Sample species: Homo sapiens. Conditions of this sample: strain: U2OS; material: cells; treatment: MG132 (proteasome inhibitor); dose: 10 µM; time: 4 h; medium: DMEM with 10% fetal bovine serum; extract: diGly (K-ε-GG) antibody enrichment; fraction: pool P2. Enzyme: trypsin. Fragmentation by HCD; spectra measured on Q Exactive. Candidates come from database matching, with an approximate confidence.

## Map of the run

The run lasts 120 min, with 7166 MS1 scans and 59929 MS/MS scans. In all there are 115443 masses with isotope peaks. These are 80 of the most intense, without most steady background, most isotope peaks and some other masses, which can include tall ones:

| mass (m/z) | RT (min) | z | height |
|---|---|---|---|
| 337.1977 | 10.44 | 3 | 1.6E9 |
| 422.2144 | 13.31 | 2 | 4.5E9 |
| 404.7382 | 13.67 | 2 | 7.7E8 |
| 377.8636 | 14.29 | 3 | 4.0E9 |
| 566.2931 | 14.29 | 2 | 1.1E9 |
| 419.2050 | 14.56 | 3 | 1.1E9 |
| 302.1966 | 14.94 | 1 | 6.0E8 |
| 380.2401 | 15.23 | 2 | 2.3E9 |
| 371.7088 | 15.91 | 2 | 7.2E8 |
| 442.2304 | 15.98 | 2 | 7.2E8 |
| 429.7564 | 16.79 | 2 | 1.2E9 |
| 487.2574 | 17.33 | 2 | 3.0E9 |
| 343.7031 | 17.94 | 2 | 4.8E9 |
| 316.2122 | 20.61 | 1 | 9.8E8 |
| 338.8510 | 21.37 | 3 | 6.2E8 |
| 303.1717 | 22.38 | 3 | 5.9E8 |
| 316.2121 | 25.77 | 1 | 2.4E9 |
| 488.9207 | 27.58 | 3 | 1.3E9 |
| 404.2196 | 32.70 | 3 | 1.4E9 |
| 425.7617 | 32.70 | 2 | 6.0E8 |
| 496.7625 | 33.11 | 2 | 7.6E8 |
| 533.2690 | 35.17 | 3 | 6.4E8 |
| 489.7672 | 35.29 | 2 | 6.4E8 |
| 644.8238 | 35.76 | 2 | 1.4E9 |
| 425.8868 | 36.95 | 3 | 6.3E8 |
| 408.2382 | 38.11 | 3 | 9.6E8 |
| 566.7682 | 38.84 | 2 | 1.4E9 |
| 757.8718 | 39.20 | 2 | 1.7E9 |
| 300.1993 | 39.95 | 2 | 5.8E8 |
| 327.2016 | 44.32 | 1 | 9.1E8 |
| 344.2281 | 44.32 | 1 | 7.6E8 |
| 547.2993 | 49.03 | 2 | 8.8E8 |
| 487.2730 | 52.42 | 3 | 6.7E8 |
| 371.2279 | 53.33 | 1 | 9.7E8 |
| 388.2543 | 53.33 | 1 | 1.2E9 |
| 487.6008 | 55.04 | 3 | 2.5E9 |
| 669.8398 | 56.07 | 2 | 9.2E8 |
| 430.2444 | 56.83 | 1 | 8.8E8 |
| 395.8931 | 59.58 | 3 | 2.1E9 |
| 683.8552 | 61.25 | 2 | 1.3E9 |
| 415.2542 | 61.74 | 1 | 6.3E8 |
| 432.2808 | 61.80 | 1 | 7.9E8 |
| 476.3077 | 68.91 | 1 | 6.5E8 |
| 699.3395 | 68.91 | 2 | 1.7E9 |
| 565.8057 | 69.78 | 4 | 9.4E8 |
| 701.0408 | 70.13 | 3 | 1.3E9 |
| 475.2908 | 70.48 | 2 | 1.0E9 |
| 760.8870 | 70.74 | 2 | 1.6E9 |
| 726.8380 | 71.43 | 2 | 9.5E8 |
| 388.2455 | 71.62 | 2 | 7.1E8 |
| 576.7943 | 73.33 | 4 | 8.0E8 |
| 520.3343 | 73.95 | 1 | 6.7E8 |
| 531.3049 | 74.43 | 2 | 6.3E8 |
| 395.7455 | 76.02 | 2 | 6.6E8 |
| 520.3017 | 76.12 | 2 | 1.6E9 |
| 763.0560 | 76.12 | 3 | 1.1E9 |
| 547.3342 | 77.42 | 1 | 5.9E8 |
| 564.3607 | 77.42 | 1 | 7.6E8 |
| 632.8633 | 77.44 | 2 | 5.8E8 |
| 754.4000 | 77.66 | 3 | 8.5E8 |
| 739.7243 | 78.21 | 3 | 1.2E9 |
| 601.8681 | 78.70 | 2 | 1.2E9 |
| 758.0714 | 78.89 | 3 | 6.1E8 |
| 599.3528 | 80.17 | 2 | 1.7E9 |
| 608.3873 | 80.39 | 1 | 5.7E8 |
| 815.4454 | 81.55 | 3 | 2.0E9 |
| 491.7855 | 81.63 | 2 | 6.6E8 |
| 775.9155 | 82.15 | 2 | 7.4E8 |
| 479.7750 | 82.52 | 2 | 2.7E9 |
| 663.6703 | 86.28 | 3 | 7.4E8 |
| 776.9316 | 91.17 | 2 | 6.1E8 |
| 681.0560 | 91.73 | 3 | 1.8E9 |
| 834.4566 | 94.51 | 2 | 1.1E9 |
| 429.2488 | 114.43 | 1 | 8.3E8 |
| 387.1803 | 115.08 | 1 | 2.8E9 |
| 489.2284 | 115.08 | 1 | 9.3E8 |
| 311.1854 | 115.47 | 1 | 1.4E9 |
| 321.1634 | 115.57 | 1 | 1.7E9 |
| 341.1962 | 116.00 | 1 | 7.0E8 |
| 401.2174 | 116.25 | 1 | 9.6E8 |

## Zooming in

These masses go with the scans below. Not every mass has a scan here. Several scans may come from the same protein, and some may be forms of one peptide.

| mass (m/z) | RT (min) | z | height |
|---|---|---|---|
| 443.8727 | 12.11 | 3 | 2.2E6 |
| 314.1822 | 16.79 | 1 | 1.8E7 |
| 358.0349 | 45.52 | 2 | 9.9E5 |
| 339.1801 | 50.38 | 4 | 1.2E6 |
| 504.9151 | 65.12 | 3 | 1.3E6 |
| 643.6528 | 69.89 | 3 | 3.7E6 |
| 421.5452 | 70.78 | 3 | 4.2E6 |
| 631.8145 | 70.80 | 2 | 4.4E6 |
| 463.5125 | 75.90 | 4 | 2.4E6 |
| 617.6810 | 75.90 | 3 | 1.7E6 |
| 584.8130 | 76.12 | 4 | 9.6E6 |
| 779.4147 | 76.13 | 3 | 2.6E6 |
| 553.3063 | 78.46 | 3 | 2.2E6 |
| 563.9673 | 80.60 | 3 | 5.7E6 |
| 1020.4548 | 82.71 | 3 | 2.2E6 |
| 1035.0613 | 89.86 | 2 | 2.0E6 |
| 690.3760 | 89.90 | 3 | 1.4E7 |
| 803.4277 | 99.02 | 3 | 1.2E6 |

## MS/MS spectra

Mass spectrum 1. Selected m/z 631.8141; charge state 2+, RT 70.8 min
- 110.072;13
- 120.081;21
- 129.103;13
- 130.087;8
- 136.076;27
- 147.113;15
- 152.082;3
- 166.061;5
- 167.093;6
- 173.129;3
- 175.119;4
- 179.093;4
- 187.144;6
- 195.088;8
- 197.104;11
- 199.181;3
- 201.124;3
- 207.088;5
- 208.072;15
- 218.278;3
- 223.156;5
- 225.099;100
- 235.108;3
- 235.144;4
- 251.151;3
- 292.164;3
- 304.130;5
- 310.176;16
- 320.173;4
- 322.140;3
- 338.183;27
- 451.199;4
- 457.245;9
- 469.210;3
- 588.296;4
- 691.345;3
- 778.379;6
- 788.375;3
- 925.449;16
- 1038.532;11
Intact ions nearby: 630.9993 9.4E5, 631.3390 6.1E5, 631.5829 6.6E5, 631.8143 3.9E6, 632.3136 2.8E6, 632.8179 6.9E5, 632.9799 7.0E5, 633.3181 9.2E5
Likeliest peptide: SHIFSSFFYK (very high)
Protein: Sentrin-specific protease 7 (SENP7, Q9BQF6)
Fragment assignments:
m/z 147.113: y1
m/z 310.176: y2
m/z 457.245: y3
m/z 691.345: y5
m/z 778.379: y6
m/z 925.449: y7
m/z 1038.532: y8
m/z 588.296: y9++
m/z 225.099: b2
m/z 338.183: b3
m/z 129.103: y1-H2O
m/z 130.087: y1-NH3
m/z 292.164: y2-H2O
m/z 207.088: b2-H2O
m/z 320.173: b3-H2O
m/z 788.375: b7-H2O
m/z 197.104: a2
m/z 223.156: internal HI-CO
m/z 235.108: internal FS
m/z 251.151: internal HI
m/z 304.130: internal FSS-H2O
m/z 322.140: internal FSS
m/z 469.210: internal FSSF
m/z 110.072: Imm-H
m/z 120.081: Imm-F
m/z 136.076: Imm-Y

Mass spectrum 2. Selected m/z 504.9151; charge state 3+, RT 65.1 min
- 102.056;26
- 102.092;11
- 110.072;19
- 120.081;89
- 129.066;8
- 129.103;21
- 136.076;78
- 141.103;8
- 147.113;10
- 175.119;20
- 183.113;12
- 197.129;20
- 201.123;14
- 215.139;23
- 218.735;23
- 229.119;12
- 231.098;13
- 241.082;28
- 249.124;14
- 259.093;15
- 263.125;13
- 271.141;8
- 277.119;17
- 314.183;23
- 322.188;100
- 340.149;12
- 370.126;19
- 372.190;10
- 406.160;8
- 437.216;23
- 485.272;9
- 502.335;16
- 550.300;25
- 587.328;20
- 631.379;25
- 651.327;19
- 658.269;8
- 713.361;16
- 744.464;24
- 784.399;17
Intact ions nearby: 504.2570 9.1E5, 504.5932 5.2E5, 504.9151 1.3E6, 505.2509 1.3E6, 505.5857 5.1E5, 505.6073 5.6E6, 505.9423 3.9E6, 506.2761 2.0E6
Likeliest peptide: EEEVK[+114.0429]AYLDFR (high)
Protein: Glutathione-specific gamma-glutamylcyclotransferase 2 (CHAC2, Q8WUX2)
Fragment assignments:
m/z 175.119: y1
m/z 322.188: y2
m/z 437.216: y3
m/z 550.300: y4
m/z 713.361: y5
m/z 784.399: y6
m/z 259.093: b2
m/z 241.082: b2-H2O
m/z 370.126: b3-H2O
m/z 102.056: a1
m/z 231.098: a2
m/z 201.123: internal EV-CO
m/z 229.119: internal EV
m/z 314.183: internal K[+114.0429]A
m/z 120.081: Imm-F
m/z 136.076: Imm-Y

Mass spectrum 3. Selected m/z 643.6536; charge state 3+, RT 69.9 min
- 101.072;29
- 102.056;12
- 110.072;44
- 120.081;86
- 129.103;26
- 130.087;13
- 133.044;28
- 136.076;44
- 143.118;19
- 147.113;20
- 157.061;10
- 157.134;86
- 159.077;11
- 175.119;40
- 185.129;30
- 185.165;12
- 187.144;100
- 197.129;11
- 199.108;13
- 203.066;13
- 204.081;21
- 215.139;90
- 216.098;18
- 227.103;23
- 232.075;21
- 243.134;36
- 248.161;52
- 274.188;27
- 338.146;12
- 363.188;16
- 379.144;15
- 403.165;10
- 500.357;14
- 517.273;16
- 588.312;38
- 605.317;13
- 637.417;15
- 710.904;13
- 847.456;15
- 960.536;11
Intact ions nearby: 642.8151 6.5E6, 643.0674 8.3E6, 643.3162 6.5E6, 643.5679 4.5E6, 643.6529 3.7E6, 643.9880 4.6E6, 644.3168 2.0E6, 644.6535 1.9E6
Likeliest peptide: LEC[+57.0215]AFGYQLK[+114.0429]EIDTK (very high)
Protein: MAGE-like protein 2 (MAGEL2, Q9UJ55)
Fragment assignments:
m/z 147.113: y1
m/z 248.161: y2
m/z 363.188: y3
m/z 605.317: y5
m/z 847.456: y6
m/z 960.536: y7
m/z 243.134: b2
m/z 403.165: b3
m/z 129.103: y1-H2O
m/z 130.087: y1-NH3
m/z 215.139: a2
m/z 379.144: internal C[+57.0215]AF
m/z 101.072: Imm-Q
m/z 102.056: Imm-E
m/z 120.081: Imm-F
m/z 133.044: Imm-C(cam)
m/z 136.076: Imm-Y

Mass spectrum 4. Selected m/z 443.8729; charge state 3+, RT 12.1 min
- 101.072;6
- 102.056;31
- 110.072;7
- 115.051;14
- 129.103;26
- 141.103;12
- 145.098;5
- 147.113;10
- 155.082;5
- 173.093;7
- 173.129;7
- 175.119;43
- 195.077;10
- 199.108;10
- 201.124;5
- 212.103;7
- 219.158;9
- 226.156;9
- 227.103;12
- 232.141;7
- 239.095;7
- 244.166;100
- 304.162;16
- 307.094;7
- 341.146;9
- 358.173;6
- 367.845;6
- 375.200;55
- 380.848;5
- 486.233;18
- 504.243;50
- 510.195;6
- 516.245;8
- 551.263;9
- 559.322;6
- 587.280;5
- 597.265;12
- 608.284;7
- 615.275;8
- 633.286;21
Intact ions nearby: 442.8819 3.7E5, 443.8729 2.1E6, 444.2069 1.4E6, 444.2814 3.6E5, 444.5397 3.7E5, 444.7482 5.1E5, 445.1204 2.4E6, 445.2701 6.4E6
Likeliest peptide: NPENK[+114.0429]EEAER (very high)
Protein: DnaJ homolog subfamily B member 6 (DNAJB6, O75190) (or a close relative)
Fragment assignments:
m/z 175.119: y1
m/z 304.162: y2
m/z 375.200: y3
m/z 504.243: y4
m/z 633.286: y5
m/z 608.284: y9++
m/z 212.103: b2
m/z 341.146: b3
m/z 358.173: y3-NH3
m/z 486.233: y4-H2O
m/z 615.275: y5-H2O
m/z 195.077: b2-NH3
m/z 199.108: internal PE-CO
m/z 227.103: internal PE
m/z 102.056: Imm-E

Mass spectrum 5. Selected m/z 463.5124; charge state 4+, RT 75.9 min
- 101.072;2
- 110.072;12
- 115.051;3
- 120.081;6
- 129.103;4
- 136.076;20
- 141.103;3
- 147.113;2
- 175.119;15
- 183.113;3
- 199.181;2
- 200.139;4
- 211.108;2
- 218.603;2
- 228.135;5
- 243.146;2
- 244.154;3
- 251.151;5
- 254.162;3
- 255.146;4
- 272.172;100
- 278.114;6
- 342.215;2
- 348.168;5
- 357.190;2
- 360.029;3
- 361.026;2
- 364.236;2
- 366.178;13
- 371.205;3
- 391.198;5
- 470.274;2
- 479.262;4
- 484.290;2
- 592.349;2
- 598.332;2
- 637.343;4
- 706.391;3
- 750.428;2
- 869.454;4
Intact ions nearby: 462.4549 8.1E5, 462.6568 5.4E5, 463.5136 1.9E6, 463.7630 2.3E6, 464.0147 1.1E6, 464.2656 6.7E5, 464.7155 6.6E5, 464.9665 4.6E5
Likeliest peptide: INK[+114.0429]QIYNLIHLDPR (very high)
Protein: Protein fem-1 homolog B (FEM1B, Q9UK73)
Fragment assignments:
m/z 175.119: y1
m/z 272.172: y2
m/z 637.343: y5
m/z 750.428: y6
m/z 228.135: b2
m/z 470.274: b3
m/z 598.332: b4
m/z 254.162: y2-H2O
m/z 255.146: y2-NH3
m/z 211.108: b2-NH3
m/z 200.139: a2
m/z 251.151: internal IH
m/z 278.114: internal YN
m/z 357.190: internal NK[+114.0429]
m/z 364.236: internal LIH
m/z 366.178: internal HLD
m/z 371.205: internal K[+114.0429]Q
m/z 391.198: internal IYN
m/z 479.262: internal IHLD
m/z 484.290: internal K[+114.0429]QI
m/z 101.072: Imm-Q
m/z 110.072: Imm-H
m/z 136.076: Imm-Y

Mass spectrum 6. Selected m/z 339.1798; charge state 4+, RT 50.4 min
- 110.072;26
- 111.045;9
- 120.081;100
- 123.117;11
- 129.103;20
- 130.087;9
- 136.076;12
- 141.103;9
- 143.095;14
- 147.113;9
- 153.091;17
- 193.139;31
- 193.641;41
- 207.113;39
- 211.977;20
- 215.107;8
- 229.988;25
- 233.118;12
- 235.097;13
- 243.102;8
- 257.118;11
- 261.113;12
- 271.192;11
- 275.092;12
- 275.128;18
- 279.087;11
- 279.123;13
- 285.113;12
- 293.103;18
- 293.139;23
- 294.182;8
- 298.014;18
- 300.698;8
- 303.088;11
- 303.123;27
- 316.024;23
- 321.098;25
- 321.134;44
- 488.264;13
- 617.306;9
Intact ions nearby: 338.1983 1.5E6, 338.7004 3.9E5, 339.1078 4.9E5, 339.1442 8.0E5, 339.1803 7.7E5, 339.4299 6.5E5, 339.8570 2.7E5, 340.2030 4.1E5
Likeliest peptide: LK[+114.0429]SFFEGHFK (moderate)
Protein: Gem-associated protein 4 (GEMIN4, P57678), if the peptide is right
Fragment assignments:
m/z 147.113: y1
m/z 294.182: y2
m/z 488.264: y4
m/z 617.306: y5
m/z 129.103: y1-H2O
m/z 130.087: y1-NH3
m/z 110.072: Imm-H
m/z 120.081: Imm-F

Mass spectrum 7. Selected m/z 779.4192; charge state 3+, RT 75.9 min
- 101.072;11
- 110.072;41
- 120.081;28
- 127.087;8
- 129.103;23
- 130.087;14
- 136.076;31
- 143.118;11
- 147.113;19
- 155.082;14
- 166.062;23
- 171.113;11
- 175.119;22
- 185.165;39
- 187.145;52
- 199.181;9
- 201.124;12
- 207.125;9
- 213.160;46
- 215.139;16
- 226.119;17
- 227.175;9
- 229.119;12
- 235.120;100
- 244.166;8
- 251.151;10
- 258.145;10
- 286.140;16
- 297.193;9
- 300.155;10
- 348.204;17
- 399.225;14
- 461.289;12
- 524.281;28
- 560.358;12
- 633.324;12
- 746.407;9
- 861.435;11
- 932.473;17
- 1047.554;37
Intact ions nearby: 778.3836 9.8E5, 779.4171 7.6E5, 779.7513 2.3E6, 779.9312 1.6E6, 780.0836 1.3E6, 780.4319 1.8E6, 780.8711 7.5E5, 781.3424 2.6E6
Likeliest peptide: PHLLVLNK[+114.0429]M[+15.9949]DLADLTEQQK (very high)
Protein: Mitochondrial ribosome-associated GTPase 1 (MTG1, Q9BT17)
Fragment assignments:
m/z 147.113: y1
m/z 633.324: y5
m/z 746.407: y6
m/z 861.435: y7
m/z 932.473: y8
m/z 235.120: b2
m/z 348.204: b3
m/z 461.289: b4
m/z 560.358: b5
m/z 129.103: y1-H2O
m/z 130.087: y1-NH3
m/z 258.145: y2-NH3
m/z 207.125: a2
m/z 300.155: internal DLA
m/z 101.072: Imm-Q
m/z 110.072: Imm-H

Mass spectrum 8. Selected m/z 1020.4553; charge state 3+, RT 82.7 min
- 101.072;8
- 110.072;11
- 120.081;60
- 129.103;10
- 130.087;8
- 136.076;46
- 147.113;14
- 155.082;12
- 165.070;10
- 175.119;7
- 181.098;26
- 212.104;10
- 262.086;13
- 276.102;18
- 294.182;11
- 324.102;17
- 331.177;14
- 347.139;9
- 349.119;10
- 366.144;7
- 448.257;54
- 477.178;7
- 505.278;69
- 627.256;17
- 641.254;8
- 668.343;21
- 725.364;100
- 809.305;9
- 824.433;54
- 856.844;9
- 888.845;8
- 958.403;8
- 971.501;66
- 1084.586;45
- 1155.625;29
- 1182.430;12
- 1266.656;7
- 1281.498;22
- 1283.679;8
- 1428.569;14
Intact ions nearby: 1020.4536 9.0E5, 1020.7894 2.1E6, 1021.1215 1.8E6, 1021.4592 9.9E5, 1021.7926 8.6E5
Likeliest peptide: YC[+57.0215]GSGFHGSDNVFSNM[+15.9949]QALFVGYGPGFK (very high)
Protein: Ectonucleotide pyrophosphatase/phosphodiesterase family member 1 (ENPP1, P22413)
Fragment assignments:
m/z 147.113: y1
m/z 294.182: y2
m/z 448.257: y4
m/z 505.278: y5
m/z 668.343: y6
m/z 725.364: y7
m/z 824.433: y8
m/z 971.501: y9
m/z 1084.586: y10
m/z 1155.625: y11
m/z 1283.679: y12
m/z 324.102: b2
m/z 809.305: b7
m/z 477.178: b9++
m/z 1182.430: b11
m/z 1281.498: b12
m/z 641.254: b12++
m/z 1428.569: b13
m/z 888.845: b16++
m/z 129.103: y1-H2O
m/z 130.087: y1-NH3
m/z 1266.656: y12-NH3
m/z 155.082: internal GP
m/z 212.104: internal GPG
m/z 262.086: internal NM[+15.9949]
m/z 276.102: internal M[+15.9949]Q
m/z 347.139: internal M[+15.9949]QA
m/z 349.119: internal SNM[+15.9949]
m/z 101.072: Imm-Q
m/z 110.072: Imm-H
m/z 120.081: Imm-F
m/z 136.076: Imm-Y

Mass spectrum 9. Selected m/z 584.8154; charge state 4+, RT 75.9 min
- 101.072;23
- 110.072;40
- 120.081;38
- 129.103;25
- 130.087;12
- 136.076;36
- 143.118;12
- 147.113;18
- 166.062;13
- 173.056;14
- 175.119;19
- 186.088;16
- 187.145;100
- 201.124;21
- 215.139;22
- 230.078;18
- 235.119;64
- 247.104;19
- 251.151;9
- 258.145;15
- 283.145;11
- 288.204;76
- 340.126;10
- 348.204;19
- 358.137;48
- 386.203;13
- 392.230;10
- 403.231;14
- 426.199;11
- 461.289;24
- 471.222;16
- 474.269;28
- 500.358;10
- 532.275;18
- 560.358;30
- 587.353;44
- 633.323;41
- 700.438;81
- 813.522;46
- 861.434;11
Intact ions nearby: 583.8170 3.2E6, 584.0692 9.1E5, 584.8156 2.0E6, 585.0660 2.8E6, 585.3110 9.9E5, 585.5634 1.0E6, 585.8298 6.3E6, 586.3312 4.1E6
Same neutral mass as scan 7, in a different charge state and at about the same time. Recurring here: that scan's b2, b3, b4, b5, y1, y5 and y7.
Likeliest peptide: PHLLVLNK[+114.0429]M[+15.9949]DLADLTEQQK (very high)
Protein: Mitochondrial ribosome-associated GTPase 1 (MTG1, Q9BT17)
Fragment assignments:
m/z 147.113: y1
m/z 403.231: y3
m/z 532.275: y4
m/z 633.323: y5
m/z 861.434: y7
m/z 235.119: b2
m/z 348.204: b3
m/z 461.289: b4
m/z 560.358: b5
m/z 129.103: y1-H2O
m/z 130.087: y1-NH3
m/z 258.145: y2-NH3
m/z 386.203: y3-NH3
m/z 101.072: Imm-Q
m/z 110.072: Imm-H

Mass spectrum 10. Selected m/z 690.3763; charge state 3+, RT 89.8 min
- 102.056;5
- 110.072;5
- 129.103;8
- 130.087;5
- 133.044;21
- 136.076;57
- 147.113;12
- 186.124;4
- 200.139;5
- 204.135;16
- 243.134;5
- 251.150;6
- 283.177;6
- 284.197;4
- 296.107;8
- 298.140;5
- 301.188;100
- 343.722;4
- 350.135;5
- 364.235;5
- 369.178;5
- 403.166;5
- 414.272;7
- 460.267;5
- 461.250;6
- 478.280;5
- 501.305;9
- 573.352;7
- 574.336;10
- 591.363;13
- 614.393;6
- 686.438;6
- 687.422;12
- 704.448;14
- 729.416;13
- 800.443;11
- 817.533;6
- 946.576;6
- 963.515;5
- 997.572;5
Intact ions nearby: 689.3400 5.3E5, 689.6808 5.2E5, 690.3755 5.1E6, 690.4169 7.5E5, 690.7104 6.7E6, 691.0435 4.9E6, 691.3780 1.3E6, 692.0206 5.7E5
Likeliest peptide: QVIHLILEC[+57.0215]YADLSLPGK (very high)
Protein: Gem-associated protein 4 (GEMIN4, P57678)
Fragment assignments:
m/z 147.113: y1
m/z 204.135: y2
m/z 301.188: y3
m/z 414.272: y4
m/z 501.305: y5
m/z 614.393: y6
m/z 729.416: y7
m/z 963.515: y9
m/z 478.280: b4
m/z 591.363: b5
m/z 704.448: b6
m/z 817.533: b7
m/z 946.576: b8
m/z 129.103: y1-H2O
m/z 130.087: y1-NH3
m/z 186.124: y2-H2O
m/z 283.177: y3-H2O
m/z 460.267: b4-H2O
m/z 461.250: b4-NH3
m/z 573.352: b5-H2O
m/z 574.336: b5-NH3
m/z 686.438: b6-H2O
m/z 687.422: b6-NH3
m/z 343.722: b6-H2O++
m/z 200.139: a2
m/z 243.134: internal LE
m/z 251.150: internal IH
m/z 350.135: internal YAD
m/z 364.235: internal IHL
m/z 403.166: internal LEC[+57.0215]
m/z 102.056: Imm-E
m/z 110.072: Imm-H
m/z 133.044: Imm-C(cam)
m/z 136.076: Imm-Y

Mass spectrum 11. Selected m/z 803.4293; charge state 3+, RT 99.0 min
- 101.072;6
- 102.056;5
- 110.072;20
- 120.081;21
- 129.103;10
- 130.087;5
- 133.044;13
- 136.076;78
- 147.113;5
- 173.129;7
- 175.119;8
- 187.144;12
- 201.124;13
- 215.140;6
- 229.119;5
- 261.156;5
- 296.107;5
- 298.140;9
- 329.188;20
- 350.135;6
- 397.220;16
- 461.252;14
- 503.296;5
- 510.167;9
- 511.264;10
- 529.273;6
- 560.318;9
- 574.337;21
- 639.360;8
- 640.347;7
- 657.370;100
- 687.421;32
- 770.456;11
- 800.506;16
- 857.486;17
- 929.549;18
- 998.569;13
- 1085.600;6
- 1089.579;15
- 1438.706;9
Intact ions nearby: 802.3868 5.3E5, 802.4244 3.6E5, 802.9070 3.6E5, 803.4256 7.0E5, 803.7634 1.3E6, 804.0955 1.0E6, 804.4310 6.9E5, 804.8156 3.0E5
Likeliest peptide: [-17.0265]-QVIHLILEC[+57.0215]YADLSLPGK[+114.0429]NK (very high)
Protein: Gem-associated protein 4 (GEMIN4, P57678)
Fragment assignments:
m/z 147.113: y1
m/z 261.156: y2
m/z 503.296: y3
m/z 560.318: y4
m/z 657.370: y5
m/z 329.188: y5++
m/z 770.456: y6
m/z 857.486: y7
m/z 1085.600: y9
m/z 461.252: b4
m/z 574.337: b5
m/z 687.421: b6
m/z 800.506: b7
m/z 929.549: b8
m/z 1089.579: b9
m/z 1438.706: b12
m/z 129.103: y1-H2O
m/z 130.087: y1-NH3
m/z 640.347: y5-NH3
m/z 173.129: internal LS-CO
m/z 201.124: internal LS
m/z 229.119: internal DL
m/z 350.135: internal YAD
m/z 397.220: internal PGK[+114.0429]
m/z 510.167: internal C[+57.0215]YAD
m/z 511.264: internal PGK[+114.0429]N
m/z 101.072: Imm-Q
m/z 102.056: Imm-E
m/z 110.072: Imm-H
m/z 133.044: Imm-C(cam)
m/z 136.076: Imm-Y

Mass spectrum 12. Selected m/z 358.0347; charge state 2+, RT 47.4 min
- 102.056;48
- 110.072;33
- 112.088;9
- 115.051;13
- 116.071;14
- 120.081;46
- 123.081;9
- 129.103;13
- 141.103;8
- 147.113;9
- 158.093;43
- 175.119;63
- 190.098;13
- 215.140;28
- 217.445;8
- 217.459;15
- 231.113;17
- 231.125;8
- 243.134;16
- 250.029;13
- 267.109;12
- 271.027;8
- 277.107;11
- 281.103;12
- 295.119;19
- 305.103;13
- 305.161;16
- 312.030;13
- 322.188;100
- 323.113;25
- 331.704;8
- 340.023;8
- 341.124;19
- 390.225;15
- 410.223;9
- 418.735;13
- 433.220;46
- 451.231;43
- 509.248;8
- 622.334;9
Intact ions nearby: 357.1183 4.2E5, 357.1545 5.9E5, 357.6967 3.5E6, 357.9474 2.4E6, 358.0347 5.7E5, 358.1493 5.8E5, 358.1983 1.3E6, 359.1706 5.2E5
Likeliest peptide: none found

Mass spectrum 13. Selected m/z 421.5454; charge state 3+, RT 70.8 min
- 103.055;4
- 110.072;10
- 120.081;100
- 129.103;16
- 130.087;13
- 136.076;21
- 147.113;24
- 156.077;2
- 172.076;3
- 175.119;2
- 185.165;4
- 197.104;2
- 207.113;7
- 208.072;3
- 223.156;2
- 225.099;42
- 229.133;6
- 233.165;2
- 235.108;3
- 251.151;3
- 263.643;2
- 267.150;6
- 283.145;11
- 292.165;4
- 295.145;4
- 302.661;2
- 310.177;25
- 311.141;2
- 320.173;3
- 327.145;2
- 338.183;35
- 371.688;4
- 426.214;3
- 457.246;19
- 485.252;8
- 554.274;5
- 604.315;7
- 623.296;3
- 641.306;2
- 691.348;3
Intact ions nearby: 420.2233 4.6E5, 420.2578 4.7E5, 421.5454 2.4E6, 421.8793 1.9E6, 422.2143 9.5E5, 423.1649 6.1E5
The same neutral mass as scan 1, in a different charge state and at about the same time. Shared peaks include scan 1's b2, b3, y1, y2, y3 and y5.
Likeliest peptide: SHIFSSFFYK (very high)
Protein: Sentrin-specific protease 7 (SENP7, Q9BQF6)
Fragment assignments:
m/z 147.113: y1
m/z 310.177: y2
m/z 457.246: y3
m/z 604.315: y4
m/z 302.661: y4++
m/z 691.348: y5
m/z 225.099: b2
m/z 338.183: b3
m/z 485.252: b4
m/z 129.103: y1-H2O
m/z 130.087: y1-NH3
m/z 292.165: y2-H2O
m/z 320.173: b3-H2O
m/z 554.274: b5-H2O
m/z 641.306: b6-H2O
m/z 197.104: a2
m/z 207.113: internal FS-CO
m/z 223.156: internal HI-CO
m/z 235.108: internal FS
m/z 251.151: internal HI
m/z 267.150: internal FF-CO
m/z 283.145: internal FY-CO
m/z 295.145: internal FF
m/z 311.141: internal FY
m/z 110.072: Imm-H
m/z 120.081: Imm-F
m/z 136.076: Imm-Y

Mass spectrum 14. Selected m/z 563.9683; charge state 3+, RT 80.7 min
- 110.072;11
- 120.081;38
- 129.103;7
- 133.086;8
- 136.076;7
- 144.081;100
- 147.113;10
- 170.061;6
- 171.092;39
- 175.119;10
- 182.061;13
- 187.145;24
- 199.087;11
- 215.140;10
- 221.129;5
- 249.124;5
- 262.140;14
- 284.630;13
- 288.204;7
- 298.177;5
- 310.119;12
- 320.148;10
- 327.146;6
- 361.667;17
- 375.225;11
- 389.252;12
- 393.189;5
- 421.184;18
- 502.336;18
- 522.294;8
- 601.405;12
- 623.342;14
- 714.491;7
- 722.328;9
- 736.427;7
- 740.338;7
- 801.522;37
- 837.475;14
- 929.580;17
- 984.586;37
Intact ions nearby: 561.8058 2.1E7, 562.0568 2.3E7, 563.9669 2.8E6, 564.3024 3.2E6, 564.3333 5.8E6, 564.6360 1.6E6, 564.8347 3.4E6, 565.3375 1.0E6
Likeliest peptide: PEGHFATITLTFIDK (very high)
Protein: Activator of 90 kDa heat shock protein ATPase homolog 1 (AHSA1, O95433)
Fragment assignments:
m/z 147.113: y1
m/z 262.140: y2
m/z 375.225: y3
m/z 522.294: y4
m/z 623.342: y5
m/z 736.427: y6
m/z 837.475: y7
m/z 421.184: b4
m/z 284.630: b5++
m/z 320.148: b6++
m/z 740.338: b7
m/z 129.103: y1-H2O
m/z 722.328: b7-H2O
m/z 361.667: b7-H2O++
m/z 393.189: a4
m/z 110.072: Imm-H
m/z 120.081: Imm-F

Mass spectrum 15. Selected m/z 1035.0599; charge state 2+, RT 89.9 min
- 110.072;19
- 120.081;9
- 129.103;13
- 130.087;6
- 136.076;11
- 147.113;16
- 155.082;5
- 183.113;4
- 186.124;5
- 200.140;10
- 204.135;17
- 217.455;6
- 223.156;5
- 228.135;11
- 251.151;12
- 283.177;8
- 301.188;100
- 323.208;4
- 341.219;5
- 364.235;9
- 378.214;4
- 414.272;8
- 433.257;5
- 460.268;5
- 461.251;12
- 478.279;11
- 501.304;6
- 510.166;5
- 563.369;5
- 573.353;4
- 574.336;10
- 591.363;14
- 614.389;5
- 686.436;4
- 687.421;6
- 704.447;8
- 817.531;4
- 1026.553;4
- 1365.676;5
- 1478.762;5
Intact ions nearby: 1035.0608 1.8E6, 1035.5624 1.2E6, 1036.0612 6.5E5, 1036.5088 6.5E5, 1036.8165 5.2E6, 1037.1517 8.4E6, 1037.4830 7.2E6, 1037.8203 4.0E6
The same neutral mass as scan 10, at another charge and at about the same time. The peaks in common include scan 10's b6, b7, y1, y2, y3, y4, y5 and y6.
Likeliest peptide: QVIHLILEC[+57.0215]YADLSLPGK (very high)
Protein: Gem-associated protein 4 (GEMIN4, P57678)
Fragment assignments:
m/z 147.113: y1
m/z 204.135: y2
m/z 301.188: y3
m/z 414.272: y4
m/z 501.304: y5
m/z 614.389: y6
m/z 1365.676: y12
m/z 1478.762: y13
m/z 228.135: b2
m/z 341.219: b3
m/z 478.279: b4
m/z 591.363: b5
m/z 704.447: b6
m/z 817.531: b7
m/z 129.103: y1-H2O
m/z 130.087: y1-NH3
m/z 186.124: y2-H2O
m/z 283.177: y3-H2O
m/z 323.208: b3-H2O
m/z 460.268: b4-H2O
m/z 461.251: b4-NH3
m/z 573.353: b5-H2O
m/z 574.336: b5-NH3
m/z 686.436: b6-H2O
m/z 687.421: b6-NH3
m/z 200.140: a2
m/z 563.369: a5
m/z 1026.553: p-NH3++
m/z 155.082: internal PG
m/z 223.156: internal IH-CO
m/z 251.151: internal IH
m/z 364.235: internal IHL
m/z 510.166: internal C[+57.0215]YAD
m/z 110.072: Imm-H
m/z 136.076: Imm-Y

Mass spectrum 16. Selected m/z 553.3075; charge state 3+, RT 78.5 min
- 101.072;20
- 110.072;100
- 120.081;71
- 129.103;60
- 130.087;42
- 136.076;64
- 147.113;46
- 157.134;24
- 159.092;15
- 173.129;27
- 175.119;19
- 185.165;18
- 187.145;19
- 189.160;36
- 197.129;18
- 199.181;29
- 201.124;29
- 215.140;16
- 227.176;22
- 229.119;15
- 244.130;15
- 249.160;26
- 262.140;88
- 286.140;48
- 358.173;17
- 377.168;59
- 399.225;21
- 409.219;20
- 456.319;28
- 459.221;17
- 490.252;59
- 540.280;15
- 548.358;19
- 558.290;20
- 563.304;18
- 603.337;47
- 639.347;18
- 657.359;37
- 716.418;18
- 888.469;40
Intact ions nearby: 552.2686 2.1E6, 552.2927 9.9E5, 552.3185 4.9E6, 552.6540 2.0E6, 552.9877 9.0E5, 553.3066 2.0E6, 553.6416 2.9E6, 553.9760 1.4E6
Likeliest peptide: DK[+114.0429]TVVLGDLLIDDK (very high)
Protein: 5'(3')-deoxyribonucleotidase, cytosolic type (NT5C, Q8TCD5)
Fragment assignments:
m/z 147.113: y1
m/z 262.140: y2
m/z 377.168: y3
m/z 490.252: y4
m/z 603.337: y5
m/z 716.418: y6
m/z 888.469: y8
m/z 358.173: b2
m/z 459.221: b3
m/z 558.290: b4
m/z 657.359: b5
m/z 129.103: y1-H2O
m/z 130.087: y1-NH3
m/z 244.130: y2-H2O
m/z 540.280: b4-H2O
m/z 639.347: b5-H2O
m/z 173.129: internal TV-CO
m/z 199.181: internal LL-CO
m/z 201.124: internal TV
m/z 227.176: internal LL
m/z 229.119: internal DL
m/z 286.140: internal LGD
m/z 399.225: internal LGDL

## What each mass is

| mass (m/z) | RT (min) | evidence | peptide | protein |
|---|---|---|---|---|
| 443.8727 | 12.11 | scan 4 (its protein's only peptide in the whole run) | NPENK[+114.0429]EEAER | DNAJB6 (or a close relative) (rests on one peptide) |
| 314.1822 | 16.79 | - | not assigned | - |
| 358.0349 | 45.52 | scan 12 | not assigned | - |
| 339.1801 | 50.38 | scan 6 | LK[+114.0429]SFFEGHFK (uncertain) | GEMIN4, if the peptide is right |
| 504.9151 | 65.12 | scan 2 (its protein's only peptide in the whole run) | EEEVK[+114.0429]AYLDFR | CHAC2 (rests on one peptide) |
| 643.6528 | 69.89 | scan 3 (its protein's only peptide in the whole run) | LEC[+57.0215]AFGYQLK[+114.0429]EIDTK | MAGEL2 (rests on one peptide) |
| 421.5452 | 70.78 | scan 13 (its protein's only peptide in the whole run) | SHIFSSFFYK | SENP7 (rests on one peptide) |
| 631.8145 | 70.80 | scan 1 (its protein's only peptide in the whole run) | SHIFSSFFYK | SENP7 (rests on one peptide) |
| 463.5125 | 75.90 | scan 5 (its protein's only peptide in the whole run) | INK[+114.0429]QIYNLIHLDPR | FEM1B (rests on one peptide) |
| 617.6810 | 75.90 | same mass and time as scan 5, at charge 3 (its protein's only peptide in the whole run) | INK[+114.0429]QIYNLIHLDPR | FEM1B (rests on one peptide) |
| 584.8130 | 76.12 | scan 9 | PHLLVLNK[+114.0429]M[+15.9949]DLADLTEQQK | MTG1 |
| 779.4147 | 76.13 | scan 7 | PHLLVLNK[+114.0429]M[+15.9949]DLADLTEQQK | MTG1 |
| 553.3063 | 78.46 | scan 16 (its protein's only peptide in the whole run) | DK[+114.0429]TVVLGDLLIDDK | NT5C (rests on one peptide) |
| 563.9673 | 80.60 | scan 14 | PEGHFATITLTFIDK | AHSA1 |
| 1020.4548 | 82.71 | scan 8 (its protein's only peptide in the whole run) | YC[+57.0215]GSGFHGSDNVFSNM[+15.9949]QALFVGYGPGFK | ENPP1 (rests on one peptide) |
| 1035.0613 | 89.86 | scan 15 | QVIHLILEC[+57.0215]YADLSLPGK | GEMIN4 |
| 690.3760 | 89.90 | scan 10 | QVIHLILEC[+57.0215]YADLSLPGK | GEMIN4 |
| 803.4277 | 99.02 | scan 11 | [-17.0265]-QVIHLILEC[+57.0215]YADLSLPGK[+114.0429]NK | GEMIN4 |

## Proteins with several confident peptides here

- Scans 10, 11 and 15: 2 peptides of Gem-associated protein 4 (GEMIN4, P57678). These scans cover residues 478-497 of its 1058 residues. Scan 6 may belong here too.